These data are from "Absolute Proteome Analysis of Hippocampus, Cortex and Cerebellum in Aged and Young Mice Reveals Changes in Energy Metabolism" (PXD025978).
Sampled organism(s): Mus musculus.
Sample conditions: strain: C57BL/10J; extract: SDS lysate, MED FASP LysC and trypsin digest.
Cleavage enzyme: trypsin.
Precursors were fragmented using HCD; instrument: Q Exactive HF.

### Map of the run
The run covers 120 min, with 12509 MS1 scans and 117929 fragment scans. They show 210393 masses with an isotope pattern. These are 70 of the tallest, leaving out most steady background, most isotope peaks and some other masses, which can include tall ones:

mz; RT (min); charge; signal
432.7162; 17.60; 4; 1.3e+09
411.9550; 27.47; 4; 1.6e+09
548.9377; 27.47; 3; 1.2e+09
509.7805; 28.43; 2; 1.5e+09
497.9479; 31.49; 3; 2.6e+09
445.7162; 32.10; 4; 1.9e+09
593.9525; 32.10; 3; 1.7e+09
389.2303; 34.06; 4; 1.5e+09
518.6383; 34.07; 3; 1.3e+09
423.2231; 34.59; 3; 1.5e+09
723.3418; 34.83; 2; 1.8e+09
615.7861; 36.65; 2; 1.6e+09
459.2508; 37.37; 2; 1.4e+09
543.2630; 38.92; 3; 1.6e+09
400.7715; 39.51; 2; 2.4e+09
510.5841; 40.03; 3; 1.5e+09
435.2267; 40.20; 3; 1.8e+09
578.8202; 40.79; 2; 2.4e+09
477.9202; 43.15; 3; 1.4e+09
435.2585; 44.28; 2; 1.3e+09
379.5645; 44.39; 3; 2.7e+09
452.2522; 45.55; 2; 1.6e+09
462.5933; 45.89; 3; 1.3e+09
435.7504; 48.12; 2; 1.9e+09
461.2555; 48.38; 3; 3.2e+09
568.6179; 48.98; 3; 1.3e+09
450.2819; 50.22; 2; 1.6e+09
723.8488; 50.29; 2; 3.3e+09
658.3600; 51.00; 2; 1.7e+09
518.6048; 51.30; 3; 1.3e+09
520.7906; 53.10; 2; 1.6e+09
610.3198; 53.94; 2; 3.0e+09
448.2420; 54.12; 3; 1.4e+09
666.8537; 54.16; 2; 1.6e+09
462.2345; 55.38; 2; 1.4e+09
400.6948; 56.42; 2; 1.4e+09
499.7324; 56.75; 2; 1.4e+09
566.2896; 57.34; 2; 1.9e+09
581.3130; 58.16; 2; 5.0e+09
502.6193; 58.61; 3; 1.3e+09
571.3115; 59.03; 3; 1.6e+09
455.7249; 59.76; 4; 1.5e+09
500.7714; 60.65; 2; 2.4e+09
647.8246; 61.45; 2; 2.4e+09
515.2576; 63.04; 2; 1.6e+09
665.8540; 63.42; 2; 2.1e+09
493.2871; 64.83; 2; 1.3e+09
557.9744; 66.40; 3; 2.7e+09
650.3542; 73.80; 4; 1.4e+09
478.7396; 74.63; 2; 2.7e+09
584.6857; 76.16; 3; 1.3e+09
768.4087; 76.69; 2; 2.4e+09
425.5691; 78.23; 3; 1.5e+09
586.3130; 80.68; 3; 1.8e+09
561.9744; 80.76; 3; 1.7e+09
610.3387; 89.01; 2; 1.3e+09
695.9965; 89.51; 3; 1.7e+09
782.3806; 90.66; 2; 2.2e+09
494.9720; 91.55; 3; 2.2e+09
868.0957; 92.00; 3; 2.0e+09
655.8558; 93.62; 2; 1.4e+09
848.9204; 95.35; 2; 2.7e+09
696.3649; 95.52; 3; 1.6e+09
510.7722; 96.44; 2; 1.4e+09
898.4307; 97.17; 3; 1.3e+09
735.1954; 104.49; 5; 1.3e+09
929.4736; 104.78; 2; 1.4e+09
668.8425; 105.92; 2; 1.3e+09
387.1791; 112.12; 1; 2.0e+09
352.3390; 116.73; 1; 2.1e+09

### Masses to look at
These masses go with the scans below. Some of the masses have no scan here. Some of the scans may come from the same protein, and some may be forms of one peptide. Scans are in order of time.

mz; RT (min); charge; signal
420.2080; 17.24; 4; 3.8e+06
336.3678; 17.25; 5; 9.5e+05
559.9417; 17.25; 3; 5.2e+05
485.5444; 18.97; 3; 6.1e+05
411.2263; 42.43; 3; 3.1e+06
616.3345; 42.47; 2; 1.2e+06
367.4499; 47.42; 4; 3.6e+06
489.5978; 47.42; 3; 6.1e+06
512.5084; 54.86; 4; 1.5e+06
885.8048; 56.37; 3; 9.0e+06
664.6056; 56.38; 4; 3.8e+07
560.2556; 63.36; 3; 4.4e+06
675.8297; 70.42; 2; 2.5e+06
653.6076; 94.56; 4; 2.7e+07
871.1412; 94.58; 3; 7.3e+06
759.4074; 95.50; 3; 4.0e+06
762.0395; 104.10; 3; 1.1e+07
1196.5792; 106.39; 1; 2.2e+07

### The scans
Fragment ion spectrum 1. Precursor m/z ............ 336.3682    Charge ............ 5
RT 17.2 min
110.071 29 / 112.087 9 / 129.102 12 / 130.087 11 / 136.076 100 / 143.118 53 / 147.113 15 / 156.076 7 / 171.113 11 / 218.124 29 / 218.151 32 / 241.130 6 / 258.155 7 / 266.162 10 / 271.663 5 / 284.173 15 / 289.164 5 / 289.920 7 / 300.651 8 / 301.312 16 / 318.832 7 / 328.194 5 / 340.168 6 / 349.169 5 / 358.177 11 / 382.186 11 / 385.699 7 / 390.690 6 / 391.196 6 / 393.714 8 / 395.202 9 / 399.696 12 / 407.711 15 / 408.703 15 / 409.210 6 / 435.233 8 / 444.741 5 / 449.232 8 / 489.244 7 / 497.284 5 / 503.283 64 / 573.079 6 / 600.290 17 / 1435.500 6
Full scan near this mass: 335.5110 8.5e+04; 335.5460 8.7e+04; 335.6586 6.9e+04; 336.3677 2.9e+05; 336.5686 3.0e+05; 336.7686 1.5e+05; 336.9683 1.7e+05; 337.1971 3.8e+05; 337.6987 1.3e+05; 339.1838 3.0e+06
Identified fragments: 147.113 y1 +K, 284.173 y2 +H, 497.284 y4 +NV, 600.290 y5 +C, 300.651 y5^2, 382.186 y6^2 +Y, 258.155 b2 +TR, 358.177 b6^2, 408.703 b7^2 +T, 129.102 y1-18, 130.087 y1-17, 266.162 y2-18, 241.130 b2-17, 349.169 b6-18^2, 399.696 b7-18^2, 449.232 b8-18^2, 110.071 imm H, 112.087 imm R-17, 136.076 imm Y
ID: TRDGERTVYCNVHK, very strong, 99%

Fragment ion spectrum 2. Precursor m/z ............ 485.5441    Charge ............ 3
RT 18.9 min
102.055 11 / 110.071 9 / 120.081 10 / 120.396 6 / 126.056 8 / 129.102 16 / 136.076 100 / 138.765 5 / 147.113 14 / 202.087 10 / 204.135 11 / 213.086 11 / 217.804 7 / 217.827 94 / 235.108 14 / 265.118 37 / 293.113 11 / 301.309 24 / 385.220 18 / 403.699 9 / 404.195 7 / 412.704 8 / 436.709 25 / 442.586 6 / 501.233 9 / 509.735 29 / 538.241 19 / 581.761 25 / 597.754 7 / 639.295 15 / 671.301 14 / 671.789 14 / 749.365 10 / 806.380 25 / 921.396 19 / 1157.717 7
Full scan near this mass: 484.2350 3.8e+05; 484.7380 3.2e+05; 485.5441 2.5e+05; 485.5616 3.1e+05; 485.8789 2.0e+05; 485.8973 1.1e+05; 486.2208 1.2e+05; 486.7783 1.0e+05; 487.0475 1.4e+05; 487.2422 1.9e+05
Identified fragments: 147.113 y1 +K, 749.365 y6, 806.380 y7 +G, 403.699 y7^2, 921.396 y8 +D, 509.735 y9^2 +P, 538.241 y10^2 +G, 581.761 y11^2 +S, 293.113 b2 +YE, 129.102 y1-18, 265.118 a2, 213.086 int PD, 102.055 imm E, 136.076 imm Y
ID: YESGPDGGEEMRK, very strong, 99%

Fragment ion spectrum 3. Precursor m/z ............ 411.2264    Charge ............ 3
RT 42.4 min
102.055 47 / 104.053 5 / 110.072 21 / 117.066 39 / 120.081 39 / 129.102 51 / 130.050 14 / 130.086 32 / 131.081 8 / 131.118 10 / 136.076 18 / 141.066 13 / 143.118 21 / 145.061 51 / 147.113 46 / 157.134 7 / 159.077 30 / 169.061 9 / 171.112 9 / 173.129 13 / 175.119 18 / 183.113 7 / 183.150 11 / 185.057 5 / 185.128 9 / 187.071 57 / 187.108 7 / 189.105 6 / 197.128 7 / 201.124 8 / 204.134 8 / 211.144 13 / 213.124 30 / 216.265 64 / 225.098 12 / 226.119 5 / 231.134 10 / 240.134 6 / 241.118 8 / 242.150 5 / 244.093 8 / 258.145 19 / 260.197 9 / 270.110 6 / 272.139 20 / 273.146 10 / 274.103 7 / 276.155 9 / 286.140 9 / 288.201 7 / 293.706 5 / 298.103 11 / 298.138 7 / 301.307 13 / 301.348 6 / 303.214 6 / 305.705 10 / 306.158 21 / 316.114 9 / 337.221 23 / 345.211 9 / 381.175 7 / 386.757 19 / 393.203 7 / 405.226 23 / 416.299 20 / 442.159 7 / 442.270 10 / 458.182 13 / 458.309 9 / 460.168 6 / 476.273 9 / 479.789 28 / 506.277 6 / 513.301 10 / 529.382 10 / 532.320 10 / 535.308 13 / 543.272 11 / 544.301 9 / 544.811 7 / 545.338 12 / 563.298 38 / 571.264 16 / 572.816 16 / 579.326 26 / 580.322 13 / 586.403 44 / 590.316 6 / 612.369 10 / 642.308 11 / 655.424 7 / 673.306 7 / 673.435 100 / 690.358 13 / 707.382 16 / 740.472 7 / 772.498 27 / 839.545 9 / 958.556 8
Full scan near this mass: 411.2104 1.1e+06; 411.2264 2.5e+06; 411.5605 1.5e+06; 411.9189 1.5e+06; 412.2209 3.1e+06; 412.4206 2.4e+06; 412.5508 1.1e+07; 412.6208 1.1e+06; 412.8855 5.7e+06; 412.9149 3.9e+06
Identified fragments: 147.113 y1 +K, 303.214 y2 +R, 416.299 y3 +L, 529.382 y4 +L, 586.403 y5 +G, 293.706 y5^2, 673.435 y6 +S, 337.221 y6^2, 772.498 y7 +V, 386.757 y7^2, 479.789 y9^2 +GE, 572.816 y11^2 +GE, 145.061 b2 +SG, 274.103 b3 +E, 460.168 b5 +GE, 129.102 y1-18, 130.086 y1-17, 655.424 y6-18, 442.270 y8-18^2, 535.308 y10-18^2, 442.159 b5-18, 117.066 a2, 405.226 precursor-18^3, 240.134 int SGL-18, 244.093 int GEG, 258.145 int SGL, 286.140 int GEV, 298.103 int EGE-18, 316.114 int EGE, 102.055 imm E
ID: SGEGEVSGLLRK, very strong, 99%

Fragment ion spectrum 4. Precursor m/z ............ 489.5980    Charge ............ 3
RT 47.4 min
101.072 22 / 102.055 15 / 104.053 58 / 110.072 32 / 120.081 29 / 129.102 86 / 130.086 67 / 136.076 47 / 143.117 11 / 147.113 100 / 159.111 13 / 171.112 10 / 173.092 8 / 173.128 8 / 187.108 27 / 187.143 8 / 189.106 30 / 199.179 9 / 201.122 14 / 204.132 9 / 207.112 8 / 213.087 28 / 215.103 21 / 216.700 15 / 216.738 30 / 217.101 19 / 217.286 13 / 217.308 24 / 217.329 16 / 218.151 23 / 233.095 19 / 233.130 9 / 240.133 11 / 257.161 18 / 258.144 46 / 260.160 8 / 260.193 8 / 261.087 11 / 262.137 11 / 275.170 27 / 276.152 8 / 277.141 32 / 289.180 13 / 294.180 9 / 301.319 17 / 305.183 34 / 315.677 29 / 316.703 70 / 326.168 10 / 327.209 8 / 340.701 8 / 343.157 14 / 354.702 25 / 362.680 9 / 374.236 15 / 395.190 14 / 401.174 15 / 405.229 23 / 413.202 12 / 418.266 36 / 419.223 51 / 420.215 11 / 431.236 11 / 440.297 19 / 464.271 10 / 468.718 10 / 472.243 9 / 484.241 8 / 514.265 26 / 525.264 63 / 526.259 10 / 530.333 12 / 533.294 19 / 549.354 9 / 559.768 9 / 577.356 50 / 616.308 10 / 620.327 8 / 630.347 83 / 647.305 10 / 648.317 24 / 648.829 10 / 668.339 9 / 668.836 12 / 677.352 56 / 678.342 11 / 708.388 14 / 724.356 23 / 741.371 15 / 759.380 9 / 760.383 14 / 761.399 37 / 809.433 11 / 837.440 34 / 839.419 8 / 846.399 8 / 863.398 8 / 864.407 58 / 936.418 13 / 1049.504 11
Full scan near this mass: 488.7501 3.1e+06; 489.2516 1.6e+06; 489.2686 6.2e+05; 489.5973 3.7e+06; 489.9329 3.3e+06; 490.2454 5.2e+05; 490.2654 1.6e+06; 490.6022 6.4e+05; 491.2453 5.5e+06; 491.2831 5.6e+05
Identified fragments: 147.113 y1 +K, 218.151 y2 +A, 305.183 y3 +S, 418.266 y4 +L, 533.294 y5 +D, 630.347 y6 +P, 315.677 y6^2, 759.380 y7 +E, 648.829 y11^2, 677.352 y12^2 +G, 171.112 b2 +LG, 440.297 b4 +LR, 577.356 b5 +H, 289.180 b5^2, 708.388 b6 +M, 354.702 b6^2, 837.440 b7 +E, 419.223 b7^2, 1049.504 b9 +PD, 525.264 b9^2, 129.102 y1-18, 130.086 y1-17, 201.122 y2-17, 258.144 y5-18^2, 741.371 y7-18, 668.339 y12-18^2, 668.836 y12-17^2, 616.308 b11-18^2, 143.117 a2, 213.087 int PD, 326.168 int PDL, 413.202 int PDLS, 464.271 int GLRH, 484.241 int PDLSA, 102.055 imm E, 104.053 imm M, 110.072 imm H
ID: LGLRHMEPDLSAK, very strong, 99%

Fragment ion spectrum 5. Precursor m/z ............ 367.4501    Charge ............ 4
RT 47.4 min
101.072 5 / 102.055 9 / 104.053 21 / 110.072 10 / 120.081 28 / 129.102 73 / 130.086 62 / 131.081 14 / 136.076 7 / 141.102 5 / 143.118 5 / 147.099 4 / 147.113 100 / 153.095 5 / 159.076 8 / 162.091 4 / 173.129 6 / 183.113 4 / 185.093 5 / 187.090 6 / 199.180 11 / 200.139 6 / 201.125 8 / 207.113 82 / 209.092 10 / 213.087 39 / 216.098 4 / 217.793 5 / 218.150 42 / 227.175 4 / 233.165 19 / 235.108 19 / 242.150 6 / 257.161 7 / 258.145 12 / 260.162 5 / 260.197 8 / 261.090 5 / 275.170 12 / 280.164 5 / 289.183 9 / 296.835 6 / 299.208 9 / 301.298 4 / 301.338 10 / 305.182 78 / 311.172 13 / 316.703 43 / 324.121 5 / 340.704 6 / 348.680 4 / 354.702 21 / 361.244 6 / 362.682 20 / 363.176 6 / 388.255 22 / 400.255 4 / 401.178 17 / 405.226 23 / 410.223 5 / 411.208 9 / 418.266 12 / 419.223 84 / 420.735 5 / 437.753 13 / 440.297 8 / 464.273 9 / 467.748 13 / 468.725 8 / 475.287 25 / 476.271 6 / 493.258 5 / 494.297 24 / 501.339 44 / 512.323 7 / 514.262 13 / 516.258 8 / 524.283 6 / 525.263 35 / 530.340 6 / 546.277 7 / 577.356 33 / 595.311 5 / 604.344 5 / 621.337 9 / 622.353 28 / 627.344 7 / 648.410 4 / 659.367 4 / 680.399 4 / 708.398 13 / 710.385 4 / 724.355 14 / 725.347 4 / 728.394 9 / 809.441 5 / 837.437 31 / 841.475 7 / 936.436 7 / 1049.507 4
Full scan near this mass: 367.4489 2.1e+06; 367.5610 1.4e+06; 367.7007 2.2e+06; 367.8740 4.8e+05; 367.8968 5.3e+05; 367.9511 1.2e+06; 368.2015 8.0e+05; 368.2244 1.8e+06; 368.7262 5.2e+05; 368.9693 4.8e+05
Same neutral mass as scan 4, at another charge and at about the same time. The peaks in common include scan 4's b6^2, b7, b7^2, b9^2, y1, y2, y3 and y4.
Identified fragments: 147.113 y1 +K, 218.150 y2 +A, 305.182 y3 +S, 153.095 y3^2, 418.266 y4 +L, 440.297 b4, 577.356 b5 +H, 289.183 b5^2, 708.398 b6 +M, 354.702 b6^2, 837.437 b7 +E, 419.223 b7^2, 467.748 b8^2 +P, 525.263 b9^2 +D, 129.102 y1-18, 130.086 y1-17, 200.139 y2-18, 201.125 y2-17, 400.255 y4-18, 258.145 y5-18^2, 410.223 b7-18^2, 143.118 a2, 680.399 a6, 809.441 a7, 131.081 int SA-28, 159.076 int SA, 185.093 int PD-28, 213.087 int PD, 261.090 int ME, 464.273 int GLRH, 102.055 imm E, 104.053 imm M, 110.072 imm H
ID: LGLRHMEPDLSAK, very strong, 99%

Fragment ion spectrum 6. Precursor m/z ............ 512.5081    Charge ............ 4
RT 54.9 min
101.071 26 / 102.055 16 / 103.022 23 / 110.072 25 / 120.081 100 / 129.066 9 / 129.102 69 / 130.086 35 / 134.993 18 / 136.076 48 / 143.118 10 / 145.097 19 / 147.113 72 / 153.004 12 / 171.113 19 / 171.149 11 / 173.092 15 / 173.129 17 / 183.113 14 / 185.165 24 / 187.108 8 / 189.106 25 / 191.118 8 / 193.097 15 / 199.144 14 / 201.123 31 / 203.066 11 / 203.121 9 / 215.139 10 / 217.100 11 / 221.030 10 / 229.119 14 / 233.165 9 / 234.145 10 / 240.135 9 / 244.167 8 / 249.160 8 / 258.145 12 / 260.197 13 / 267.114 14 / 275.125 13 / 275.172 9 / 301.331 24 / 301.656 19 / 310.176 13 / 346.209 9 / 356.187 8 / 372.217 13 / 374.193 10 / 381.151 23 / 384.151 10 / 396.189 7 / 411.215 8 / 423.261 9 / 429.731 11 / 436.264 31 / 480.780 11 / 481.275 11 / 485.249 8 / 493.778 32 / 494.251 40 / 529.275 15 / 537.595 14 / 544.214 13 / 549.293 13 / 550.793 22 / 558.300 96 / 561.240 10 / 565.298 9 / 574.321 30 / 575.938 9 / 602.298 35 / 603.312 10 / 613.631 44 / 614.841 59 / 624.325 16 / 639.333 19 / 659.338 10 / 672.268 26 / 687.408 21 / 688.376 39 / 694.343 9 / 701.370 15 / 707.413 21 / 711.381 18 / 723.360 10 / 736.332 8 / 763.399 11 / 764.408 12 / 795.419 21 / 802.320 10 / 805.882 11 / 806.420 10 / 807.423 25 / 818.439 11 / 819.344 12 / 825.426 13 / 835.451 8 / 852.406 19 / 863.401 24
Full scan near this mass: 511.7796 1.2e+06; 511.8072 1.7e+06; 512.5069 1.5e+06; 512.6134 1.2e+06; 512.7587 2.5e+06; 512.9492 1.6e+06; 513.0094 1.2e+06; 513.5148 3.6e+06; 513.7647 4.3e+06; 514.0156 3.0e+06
Identified fragments: 147.113 y1 +K, 436.264 y7^2, 493.778 y8^2 +D, 558.300 y9^2 +E, 614.841 y10^2 +L, 688.376 y11^2 +F, 381.151 b3 +DHQ, 544.214 b4 +Y, 672.268 b5 +Q, 819.344 b6 +F, 129.102 y1-18, 130.086 y1-17, 549.293 y9-18^2, 825.426 y13-17^2, 802.320 b6-17, 101.071 imm Q, 102.055 imm E, 110.072 imm H, 120.081 imm F, 136.076 imm Y
ID: DHQYQFLEDAVRNQRK, very strong, 99%

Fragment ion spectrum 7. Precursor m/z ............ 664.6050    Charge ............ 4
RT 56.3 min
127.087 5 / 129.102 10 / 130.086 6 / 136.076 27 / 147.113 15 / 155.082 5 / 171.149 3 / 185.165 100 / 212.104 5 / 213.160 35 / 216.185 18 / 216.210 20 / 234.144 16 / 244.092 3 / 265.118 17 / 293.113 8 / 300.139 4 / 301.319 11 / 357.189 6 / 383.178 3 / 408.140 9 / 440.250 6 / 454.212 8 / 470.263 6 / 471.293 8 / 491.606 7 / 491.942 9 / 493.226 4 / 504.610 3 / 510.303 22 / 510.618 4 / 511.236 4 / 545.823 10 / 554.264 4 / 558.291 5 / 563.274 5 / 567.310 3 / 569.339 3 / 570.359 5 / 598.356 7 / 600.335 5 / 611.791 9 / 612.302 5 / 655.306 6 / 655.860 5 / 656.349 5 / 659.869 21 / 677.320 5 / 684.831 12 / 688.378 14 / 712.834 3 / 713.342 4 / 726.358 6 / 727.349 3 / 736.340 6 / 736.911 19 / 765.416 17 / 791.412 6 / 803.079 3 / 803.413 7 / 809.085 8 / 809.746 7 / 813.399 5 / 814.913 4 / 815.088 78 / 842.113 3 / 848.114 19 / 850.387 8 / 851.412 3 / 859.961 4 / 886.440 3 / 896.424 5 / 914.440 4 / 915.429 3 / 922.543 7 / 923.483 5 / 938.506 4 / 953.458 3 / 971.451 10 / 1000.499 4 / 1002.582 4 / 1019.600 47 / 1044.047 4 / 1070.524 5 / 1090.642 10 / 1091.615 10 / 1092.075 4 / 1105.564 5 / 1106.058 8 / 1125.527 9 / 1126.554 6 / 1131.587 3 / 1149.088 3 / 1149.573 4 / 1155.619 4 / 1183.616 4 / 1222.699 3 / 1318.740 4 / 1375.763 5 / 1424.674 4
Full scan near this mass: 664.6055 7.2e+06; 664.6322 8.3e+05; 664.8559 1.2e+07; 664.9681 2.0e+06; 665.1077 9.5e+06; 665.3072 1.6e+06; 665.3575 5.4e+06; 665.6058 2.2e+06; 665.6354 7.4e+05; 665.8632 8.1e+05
Identified fragments: 147.113 y1 +K, 234.144 y2 +S, 598.356 y6, 922.543 y9 +PRA, 1019.600 y10 +P, 510.303 y10^2, 1090.642 y11 +A, 545.823 y11^2, 1318.740 y13 +PM, 659.869 y13^2, 440.250 y13^3, 1375.763 y14 +G, 688.378 y14^2, 736.911 y15^2 +P, 491.606 y15^3, 765.416 y16^2 +G, 510.618 y16^3, 1044.047 y22^2, 791.412 y24^3 +ER, 815.088 y25^3 +A, 848.114 y26^3 +V, 213.160 b2 +IV, 569.339 b5 +AER, 938.506 b9, 1183.616 b12 +STG, 129.102 y1-18, 130.086 y1-17, 1002.582 y10-17, 185.165 a2, 1155.619 a12, 127.087 int PG-28, 155.082 int PG, 212.104 int GPG, 300.139 int PMA, 357.189 int AER, 383.178 int PGPM, 454.212 int PGPMA, 491.942 y15^3 13C
ID: IVAERPGTNSTGPGPMAPPRAPGPLSK, very strong, 99%

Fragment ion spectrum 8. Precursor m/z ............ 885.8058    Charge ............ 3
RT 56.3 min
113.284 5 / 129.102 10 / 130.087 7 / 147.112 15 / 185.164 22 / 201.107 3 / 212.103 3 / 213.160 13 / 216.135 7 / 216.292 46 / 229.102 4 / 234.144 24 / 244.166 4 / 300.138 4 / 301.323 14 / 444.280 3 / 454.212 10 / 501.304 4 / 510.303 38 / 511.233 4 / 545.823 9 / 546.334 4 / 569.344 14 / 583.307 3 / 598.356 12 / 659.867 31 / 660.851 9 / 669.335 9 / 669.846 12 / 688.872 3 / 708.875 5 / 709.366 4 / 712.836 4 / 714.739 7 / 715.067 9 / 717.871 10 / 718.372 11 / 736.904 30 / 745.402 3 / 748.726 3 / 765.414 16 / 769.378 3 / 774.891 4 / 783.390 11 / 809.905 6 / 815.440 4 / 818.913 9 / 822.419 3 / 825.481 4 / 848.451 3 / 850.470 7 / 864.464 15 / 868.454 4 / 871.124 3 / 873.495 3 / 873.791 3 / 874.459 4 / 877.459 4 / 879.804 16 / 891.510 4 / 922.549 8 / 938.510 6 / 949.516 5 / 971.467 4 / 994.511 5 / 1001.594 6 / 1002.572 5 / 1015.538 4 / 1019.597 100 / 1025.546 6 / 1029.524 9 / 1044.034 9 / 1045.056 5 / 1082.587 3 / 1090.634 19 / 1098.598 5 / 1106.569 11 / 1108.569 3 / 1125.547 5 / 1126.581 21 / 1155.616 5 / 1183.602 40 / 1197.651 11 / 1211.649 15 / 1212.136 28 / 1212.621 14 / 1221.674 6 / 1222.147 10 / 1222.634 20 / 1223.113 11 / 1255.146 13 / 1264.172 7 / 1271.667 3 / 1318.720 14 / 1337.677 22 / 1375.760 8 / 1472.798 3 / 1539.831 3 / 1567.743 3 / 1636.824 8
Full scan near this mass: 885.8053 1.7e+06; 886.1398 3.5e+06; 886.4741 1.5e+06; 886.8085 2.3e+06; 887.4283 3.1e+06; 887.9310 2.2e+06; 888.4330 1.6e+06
The same neutral mass as scan 7, at another charge and at about the same time. The peaks in common include scan 7's y11, y11^2, y13, y13^2, y14, y15^2, y16^2 and y22^2.
Identified fragments: 147.112 y1 +K, 234.144 y2 +S, 444.280 y4 +PL, 501.304 y5 +G, 598.356 y6 +P, 825.481 y8 +RA, 922.549 y9 +P, 1019.597 y10 +P, 510.303 y10^2, 1090.634 y11 +A, 545.823 y11^2, 1221.674 y12 +M, 1318.720 y13 +P, 659.867 y13^2, 1375.760 y14 +G, 1472.798 y15 +P, 736.904 y15^2, 765.414 y16^2 +G, 1044.034 y22^2, 1222.147 y25^2 +AER, 1271.667 y26^2 +V, 213.160 b2 +IV, 569.344 b5 +AER, 938.510 b9, 1025.546 b10 +S, 1126.581 b11 +T, 1183.602 b12 +G, 1337.677 b14 +PG, 669.335 b14^2, 717.871 b15^2 +P, 783.390 b16^2 +M, 1636.824 b17 +A, 818.913 b17^2, 1029.524 b21^2, 1106.569 b23^2 +PG, 1211.649 b25^2 +PL, 1255.146 b26^2 +S, 129.102 y1-18, 130.087 y1-17, 216.135 y2-18, 1001.594 y10-18, 1002.572 y10-17, 1108.569 b11-18, 583.307 b12-18^2, 708.875 b15-18^2, 709.366 b15-17^2, 809.905 b17-18^2, 185.164 a2, 1155.616 a12, 879.804 precursor-18^3, 201.107 int PM-28, 212.103 int GPG, 229.102 int PM, 300.138 int PMA, 454.212 int PGPMA, 718.372 b15^2 13C
ID: IVAERPGTNSTGPGPMAPPRAPGPLSK, very strong, 99%

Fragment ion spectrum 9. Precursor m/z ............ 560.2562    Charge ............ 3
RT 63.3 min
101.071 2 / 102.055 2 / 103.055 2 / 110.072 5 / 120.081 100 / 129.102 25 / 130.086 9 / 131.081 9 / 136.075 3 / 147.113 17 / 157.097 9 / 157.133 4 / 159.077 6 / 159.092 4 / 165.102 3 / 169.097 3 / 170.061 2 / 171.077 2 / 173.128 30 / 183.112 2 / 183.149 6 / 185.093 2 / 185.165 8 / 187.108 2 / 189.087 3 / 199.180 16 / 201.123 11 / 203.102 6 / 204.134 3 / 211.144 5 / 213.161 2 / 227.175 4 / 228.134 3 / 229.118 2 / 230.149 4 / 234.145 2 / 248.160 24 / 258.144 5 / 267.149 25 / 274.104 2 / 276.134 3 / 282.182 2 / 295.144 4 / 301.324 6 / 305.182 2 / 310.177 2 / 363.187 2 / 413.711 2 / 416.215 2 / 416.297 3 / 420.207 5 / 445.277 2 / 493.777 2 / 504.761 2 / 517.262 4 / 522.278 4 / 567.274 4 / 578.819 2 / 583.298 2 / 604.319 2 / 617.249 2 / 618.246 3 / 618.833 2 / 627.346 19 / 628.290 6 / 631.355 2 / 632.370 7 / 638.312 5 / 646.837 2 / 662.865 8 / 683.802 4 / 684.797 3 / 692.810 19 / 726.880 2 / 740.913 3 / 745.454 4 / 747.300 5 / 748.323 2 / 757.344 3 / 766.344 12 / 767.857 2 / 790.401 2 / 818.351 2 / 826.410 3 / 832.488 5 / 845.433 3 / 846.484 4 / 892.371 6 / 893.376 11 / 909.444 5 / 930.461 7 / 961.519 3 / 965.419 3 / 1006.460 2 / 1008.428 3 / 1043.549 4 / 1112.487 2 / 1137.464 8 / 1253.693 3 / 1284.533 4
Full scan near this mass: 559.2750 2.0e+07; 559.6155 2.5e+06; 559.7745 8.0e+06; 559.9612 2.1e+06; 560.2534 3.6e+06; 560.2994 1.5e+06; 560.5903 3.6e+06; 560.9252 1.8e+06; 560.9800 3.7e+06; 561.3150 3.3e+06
Identified fragments: 147.113 y1 +K, 248.160 y2 +T, 363.187 y3 +D, 420.207 y4 +G, 567.274 y5 +F, 638.312 y6 +A, 628.290 y11^2, 692.810 y12^2 +E, 766.344 y13^2 +F, 295.144 b2 +FF, 1112.487 b9, 129.102 y1-18, 130.086 y1-17, 230.149 y2-18, 683.802 y12-18^2, 757.344 y13-18^2, 267.149 a2, 274.104 int GDT, 276.134 int AFG, 102.055 imm E, 120.081 imm F
ID: FFETRMNDAFGDTK, very strong, 99%

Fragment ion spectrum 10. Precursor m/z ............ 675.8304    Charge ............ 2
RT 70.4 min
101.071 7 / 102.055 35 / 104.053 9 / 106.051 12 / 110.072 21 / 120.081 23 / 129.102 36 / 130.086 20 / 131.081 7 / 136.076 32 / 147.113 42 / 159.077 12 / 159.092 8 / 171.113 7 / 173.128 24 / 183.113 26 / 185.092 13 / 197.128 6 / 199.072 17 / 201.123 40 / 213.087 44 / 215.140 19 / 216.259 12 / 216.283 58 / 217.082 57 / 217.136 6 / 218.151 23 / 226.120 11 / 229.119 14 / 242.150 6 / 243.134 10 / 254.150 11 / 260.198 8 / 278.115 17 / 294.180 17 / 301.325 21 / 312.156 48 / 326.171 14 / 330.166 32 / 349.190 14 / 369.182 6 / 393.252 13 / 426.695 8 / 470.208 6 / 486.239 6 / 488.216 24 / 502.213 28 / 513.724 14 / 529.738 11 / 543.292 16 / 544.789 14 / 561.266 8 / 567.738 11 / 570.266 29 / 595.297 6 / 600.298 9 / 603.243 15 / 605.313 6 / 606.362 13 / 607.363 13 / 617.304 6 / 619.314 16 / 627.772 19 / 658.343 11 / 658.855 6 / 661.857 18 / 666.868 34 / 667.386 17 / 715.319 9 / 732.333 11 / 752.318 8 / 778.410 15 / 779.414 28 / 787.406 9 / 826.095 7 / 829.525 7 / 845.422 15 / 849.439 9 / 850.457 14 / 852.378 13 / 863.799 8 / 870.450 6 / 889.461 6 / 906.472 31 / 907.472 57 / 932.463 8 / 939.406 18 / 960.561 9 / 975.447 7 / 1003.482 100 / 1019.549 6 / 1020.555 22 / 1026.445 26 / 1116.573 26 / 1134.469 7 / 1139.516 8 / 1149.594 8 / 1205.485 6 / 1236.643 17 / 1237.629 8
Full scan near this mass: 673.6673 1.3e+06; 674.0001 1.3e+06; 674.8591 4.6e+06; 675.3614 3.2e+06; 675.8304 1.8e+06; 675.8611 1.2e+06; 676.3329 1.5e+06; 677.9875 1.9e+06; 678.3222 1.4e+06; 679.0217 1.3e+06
Identified fragments: none
ID: no reliable match

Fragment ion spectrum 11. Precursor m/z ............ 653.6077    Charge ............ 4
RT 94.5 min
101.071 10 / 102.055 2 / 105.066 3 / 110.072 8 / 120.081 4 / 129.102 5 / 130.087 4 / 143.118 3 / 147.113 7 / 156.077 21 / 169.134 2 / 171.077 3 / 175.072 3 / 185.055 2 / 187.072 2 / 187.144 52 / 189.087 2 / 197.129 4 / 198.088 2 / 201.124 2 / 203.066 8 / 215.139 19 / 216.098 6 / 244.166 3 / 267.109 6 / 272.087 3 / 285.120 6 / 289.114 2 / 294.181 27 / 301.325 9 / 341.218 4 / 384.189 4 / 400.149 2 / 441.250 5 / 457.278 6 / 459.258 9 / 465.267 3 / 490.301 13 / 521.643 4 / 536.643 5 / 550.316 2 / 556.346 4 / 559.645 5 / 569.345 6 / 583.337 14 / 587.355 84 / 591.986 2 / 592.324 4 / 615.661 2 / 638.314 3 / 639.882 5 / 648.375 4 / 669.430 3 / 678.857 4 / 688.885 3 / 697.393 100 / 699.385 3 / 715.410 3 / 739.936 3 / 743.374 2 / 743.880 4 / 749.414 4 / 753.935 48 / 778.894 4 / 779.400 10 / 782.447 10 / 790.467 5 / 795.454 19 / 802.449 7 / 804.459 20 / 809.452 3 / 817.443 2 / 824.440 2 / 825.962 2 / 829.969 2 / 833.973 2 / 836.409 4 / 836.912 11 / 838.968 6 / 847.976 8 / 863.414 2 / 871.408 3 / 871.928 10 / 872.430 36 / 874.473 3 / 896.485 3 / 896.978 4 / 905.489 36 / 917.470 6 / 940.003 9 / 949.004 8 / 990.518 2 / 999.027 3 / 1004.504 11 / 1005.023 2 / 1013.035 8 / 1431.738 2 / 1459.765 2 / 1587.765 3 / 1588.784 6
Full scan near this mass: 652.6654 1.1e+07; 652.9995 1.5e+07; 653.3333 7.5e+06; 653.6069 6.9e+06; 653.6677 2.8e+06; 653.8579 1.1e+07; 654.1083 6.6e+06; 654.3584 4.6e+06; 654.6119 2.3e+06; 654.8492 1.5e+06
Identified fragments: 147.113 y1 +K, 294.181 y2 +F, 490.301 y4 +PV, 587.355 y5 +P, 715.410 y6 +Q, 802.449 y7 +S, 917.470 y8 +D, 1004.504 y9 +S, 197.129 b2 +VP, 583.337 b10^2, 639.882 b11^2 +L, 697.393 b12^2 +D, 465.267 b12^3, 753.935 b13^2 +L, 804.459 b14^2 +T, 536.643 b14^3, 847.976 b15^2 +S, 905.489 b16^2 +D, 949.004 b17^2 +S, 1013.035 b18^2 +Q, 129.102 y1-18, 130.087 y1-17, 688.885 b12-17^2, 795.454 b14-18^2, 838.968 b15-18^2, 896.485 b16-18^2, 896.978 b16-17^2, 940.003 b17-18^2, 169.134 a2, 171.077 int TS-18, 175.072 int SD-28, 185.055 int SD-18, 187.144 int LT-28, 189.087 int TS, 198.088 int SQ-18, 201.124 int SL, 203.066 int SD, 215.139 int LT, 216.098 int SQ, 441.250 int PPVF, 101.071 imm Q, 102.055 imm E, 120.081 imm F
ID: VPRVSLERLDLDLTSDSQPPVFK, very strong, 99%

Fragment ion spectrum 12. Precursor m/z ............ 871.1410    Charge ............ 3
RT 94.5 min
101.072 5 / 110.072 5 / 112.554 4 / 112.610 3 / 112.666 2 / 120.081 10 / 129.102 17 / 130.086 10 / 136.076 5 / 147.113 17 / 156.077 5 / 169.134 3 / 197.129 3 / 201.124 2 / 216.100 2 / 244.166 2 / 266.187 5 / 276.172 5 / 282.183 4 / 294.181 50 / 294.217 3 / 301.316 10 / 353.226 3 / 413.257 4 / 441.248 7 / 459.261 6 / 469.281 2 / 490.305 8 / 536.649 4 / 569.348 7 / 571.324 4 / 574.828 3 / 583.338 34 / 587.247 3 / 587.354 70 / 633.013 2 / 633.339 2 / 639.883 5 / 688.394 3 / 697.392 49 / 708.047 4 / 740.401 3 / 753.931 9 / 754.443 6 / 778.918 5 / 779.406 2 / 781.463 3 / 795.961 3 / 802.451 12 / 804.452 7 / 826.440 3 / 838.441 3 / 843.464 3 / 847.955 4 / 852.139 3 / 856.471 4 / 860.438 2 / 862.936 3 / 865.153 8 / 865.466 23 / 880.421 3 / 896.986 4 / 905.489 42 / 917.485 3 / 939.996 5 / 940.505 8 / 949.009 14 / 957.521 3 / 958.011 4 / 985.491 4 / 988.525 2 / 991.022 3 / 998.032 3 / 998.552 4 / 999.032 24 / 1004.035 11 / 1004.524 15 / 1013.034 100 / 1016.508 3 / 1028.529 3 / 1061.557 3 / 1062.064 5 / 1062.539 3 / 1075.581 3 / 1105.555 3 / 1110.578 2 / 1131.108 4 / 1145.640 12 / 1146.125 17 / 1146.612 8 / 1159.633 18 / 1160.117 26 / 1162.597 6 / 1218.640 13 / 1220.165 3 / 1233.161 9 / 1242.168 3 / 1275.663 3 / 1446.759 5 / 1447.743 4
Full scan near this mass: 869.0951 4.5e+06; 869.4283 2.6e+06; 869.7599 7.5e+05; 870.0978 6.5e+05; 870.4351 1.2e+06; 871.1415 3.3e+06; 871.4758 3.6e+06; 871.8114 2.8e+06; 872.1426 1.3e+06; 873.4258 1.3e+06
Same neutral mass as scan 11, in a different charge state and at about the same time. The peaks in common include that scan's b18^2, y1, y2, y4, y5, y7, y8 and y9.
Identified fragments: 147.113 y1 +K, 294.181 y2 +F, 490.305 y4 +PV, 587.354 y5 +P, 802.451 y7 +SQ, 917.485 y8 +D, 1004.524 y9 +S, 1105.555 y10 +T, 1218.640 y11 +L, 1446.759 y13 +LD, 197.129 b2 +VP, 353.226 b3 +R, 781.463 b7, 469.281 b8^2 +R, 583.338 b10^2 +LD, 639.883 b11^2 +L, 697.392 b12^2 +D, 753.931 b13^2 +L, 804.452 b14^2 +T, 905.489 b16^2 +SD, 949.009 b17^2 +S, 1013.034 b18^2 +Q, 1061.557 b19^2 +P, 1159.633 b21^2 +PV, 1233.161 b22^2 +F, 129.102 y1-18, 130.086 y1-17, 276.172 y2-18, 1028.529 y18-17^2, 574.828 b10-17^2, 688.394 b12-18^2, 795.961 b14-17^2, 896.986 b16-17^2, 939.996 b17-18^2, 940.505 b17-17^2, 1004.035 b18-18^2, 169.134 a2, 865.153 precursor-18^3, 865.466 precursor-17^3, 201.124 int SL, 216.100 int SQ, 441.248 int PPVF, 101.072 imm Q, 120.081 imm F, 1062.064 b19^2 13C
ID: VPRVSLERLDLDLTSDSQPPVFK, very strong, 99%

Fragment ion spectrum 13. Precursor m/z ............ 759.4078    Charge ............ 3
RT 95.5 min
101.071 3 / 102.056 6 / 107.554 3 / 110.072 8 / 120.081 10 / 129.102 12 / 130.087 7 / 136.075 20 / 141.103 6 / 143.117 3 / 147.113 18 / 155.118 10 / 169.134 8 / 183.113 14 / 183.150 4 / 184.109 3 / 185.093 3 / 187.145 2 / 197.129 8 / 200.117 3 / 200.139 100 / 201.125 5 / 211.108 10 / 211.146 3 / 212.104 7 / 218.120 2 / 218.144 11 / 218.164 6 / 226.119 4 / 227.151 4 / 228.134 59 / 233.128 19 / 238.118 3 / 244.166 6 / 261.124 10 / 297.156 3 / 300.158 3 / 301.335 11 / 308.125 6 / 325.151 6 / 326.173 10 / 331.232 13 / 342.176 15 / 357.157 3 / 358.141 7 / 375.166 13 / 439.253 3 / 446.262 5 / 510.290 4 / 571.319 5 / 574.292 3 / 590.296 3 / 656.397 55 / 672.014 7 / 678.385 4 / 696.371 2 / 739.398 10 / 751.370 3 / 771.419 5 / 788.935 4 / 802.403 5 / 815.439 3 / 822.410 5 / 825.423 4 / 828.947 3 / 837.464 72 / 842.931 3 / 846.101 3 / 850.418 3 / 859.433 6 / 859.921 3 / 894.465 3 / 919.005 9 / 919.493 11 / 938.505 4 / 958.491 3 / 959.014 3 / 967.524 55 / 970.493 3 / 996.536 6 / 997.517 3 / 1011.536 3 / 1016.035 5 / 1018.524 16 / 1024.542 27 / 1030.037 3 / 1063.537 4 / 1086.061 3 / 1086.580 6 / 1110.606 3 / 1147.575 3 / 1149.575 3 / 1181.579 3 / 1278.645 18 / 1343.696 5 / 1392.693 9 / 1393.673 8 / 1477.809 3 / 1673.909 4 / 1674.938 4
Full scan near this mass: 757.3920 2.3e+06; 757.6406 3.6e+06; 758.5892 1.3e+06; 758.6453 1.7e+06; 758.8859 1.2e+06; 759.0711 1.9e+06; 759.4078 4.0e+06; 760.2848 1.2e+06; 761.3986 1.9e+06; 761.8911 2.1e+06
Identified fragments: 147.113 y1 +K, 331.232 y3 +LA, 446.262 y4 +D, 656.397 y6 +PL, 771.419 y7 +D, 996.536 y9 +PQ, 1477.809 y13, 739.398 y13^2, 788.935 y14^2 +V, 1673.909 y15 +P, 837.464 y15^2, 919.005 y16^2 +Y, 967.524 y17^2 +P, 1024.542 y18^2 +N, 228.134 b2 +NI, 342.176 b3 +N, 129.102 y1-18, 130.087 y1-17, 201.125 y2-17, 828.947 y15-17^2, 959.014 y17-17^2, 1016.035 y18-17^2, 211.108 b2-17, 325.151 b3-17, 1149.575 b10-17, 850.418 b15-17^2, 200.139 a2, 169.134 int PV-28, 184.109 int NP-28, 197.129 int PV, 212.104 int NP, 226.119 int PQ, 233.128 int PY-28, 261.124 int PY, 326.173 int DLP, 375.166 int NPY, 439.253 int PLDL, 510.290 int PLDLA, 101.071 imm Q, 136.075 imm Y
ID: NINPYPVPRDLPQDPLDLAK picked at isotope +1, very strong, 99%

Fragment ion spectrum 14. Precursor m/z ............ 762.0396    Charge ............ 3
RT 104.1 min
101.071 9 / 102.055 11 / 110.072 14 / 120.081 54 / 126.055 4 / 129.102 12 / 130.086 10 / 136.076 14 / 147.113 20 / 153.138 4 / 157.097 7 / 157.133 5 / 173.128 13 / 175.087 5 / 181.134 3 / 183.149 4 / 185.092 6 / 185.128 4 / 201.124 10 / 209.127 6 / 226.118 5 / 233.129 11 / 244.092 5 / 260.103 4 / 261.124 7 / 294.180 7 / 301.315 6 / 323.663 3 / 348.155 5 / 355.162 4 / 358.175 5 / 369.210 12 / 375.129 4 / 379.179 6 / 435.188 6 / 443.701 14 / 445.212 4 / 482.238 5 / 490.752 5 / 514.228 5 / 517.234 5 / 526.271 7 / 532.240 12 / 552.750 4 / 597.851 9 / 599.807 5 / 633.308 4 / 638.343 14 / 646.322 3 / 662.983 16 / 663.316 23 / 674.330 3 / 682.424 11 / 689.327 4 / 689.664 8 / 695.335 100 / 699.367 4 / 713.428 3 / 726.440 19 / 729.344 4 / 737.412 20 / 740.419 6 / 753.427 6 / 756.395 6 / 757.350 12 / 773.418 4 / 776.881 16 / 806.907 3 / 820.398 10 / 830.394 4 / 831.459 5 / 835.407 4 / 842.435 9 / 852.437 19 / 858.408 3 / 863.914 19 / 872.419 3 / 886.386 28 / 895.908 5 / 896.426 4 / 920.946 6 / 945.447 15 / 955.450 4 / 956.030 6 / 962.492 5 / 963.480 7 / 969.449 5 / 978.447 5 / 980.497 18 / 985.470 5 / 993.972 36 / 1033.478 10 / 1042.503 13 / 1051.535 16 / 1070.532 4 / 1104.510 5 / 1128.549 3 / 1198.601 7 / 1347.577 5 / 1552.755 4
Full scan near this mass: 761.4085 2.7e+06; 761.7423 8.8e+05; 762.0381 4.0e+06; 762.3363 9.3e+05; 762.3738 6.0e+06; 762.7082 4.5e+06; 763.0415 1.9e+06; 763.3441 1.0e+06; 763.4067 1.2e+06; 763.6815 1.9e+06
Identified fragments: 147.113 y1 +K, 294.180 y2 +F, 638.343 y5 +GRM, 737.412 y6 +V, 369.210 y6^2, 852.437 y7 +D, 980.497 y8 +Q, 490.752 y8^2, 1051.535 y9 +A, 526.271 y9^2, 1198.601 y10 +F, 599.807 y10^2, 1552.755 y13 +PQE, 776.881 y13^2, 820.398 y14^2 +S, 863.914 y15^2 +S, 945.447 y16^2 +Y, 993.972 y17^2 +P, 662.983 y17^3, 1042.503 y18^2 +P, 695.335 y18^3, 201.124 b2 +LS, 129.102 y1-18, 130.086 y1-17, 835.407 y7-17, 962.492 y8-18, 963.480 y8-17, 482.238 y8-17^2, 173.128 a2, 157.097 int VG, 185.092 int SP, 226.118 int PQ, 233.129 int PY-28, 244.092 int QD, 261.124 int PY, 348.155 int PYS, 355.162 int PQE, 358.175 int PPY, 435.188 int PYSS, 445.212 int SPPY, 532.240 int PPYSS, 101.071 imm Q, 102.055 imm E, 120.081 imm F, 136.076 imm Y, 663.316 y17^3 13C
ID: LSPPYSSPQEFAQDVGRMFK, very strong, 99%

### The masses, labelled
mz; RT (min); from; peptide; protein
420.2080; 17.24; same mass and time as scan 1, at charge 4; TRDGERTVYCNVHK; Trim28
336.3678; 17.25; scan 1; TRDGERTVYCNVHK; Trim28
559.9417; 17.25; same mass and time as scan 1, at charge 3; TRDGERTVYCNVHK; Trim28
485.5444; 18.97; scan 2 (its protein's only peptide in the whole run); YESGPDGGEEMRK; Klc1 (rests on one peptide)
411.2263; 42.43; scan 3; SGEGEVSGLLRK; Trim28
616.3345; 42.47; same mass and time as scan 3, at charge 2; SGEGEVSGLLRK; Trim28
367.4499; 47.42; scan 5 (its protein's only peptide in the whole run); LGLRHMEPDLSAK; Ecsit (rests on one peptide)
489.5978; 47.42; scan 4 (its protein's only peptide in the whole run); LGLRHMEPDLSAK; Ecsit (rests on one peptide)
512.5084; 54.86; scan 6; DHQYQFLEDAVRNQRK; Trim28
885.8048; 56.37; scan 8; IVAERPGTNSTGPGPMAPPRAPGPLSK; Trim28
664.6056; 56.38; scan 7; IVAERPGTNSTGPGPMAPPRAPGPLSK; Trim28
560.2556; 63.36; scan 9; FFETRMNDAFGDTK; Trim28
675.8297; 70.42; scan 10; unknown; -
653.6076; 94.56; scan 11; VPRVSLERLDLDLTSDSQPPVFK; Trim28
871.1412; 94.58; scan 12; VPRVSLERLDLDLTSDSQPPVFK; Trim28
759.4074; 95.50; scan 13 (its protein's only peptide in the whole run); NINPYPVPRDLPQDPLDLAK picked at isotope +1; Ecsit (rests on one peptide)
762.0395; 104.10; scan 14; LSPPYSSPQEFAQDVGRMFK; Trim28
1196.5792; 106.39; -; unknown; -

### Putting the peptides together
- Scans 1, 3, 6, 7, 8, 9, 11, 12 and 14: 7 peptides of Transcription intermediary factor 1-beta (Trim28, Q62318). These scans cover residues 201-214, 240-255, 409-435, 473-507, 751-770 and 791-804 of its 834 residues.
- Scans 4, 5 and 13: 2 peptides of Evolutionarily conserved signaling intermediate in Toll pathway, mitochondrial (Ecsit, Q9QZH6). These scans cover residues 209-241 of its 435 residues.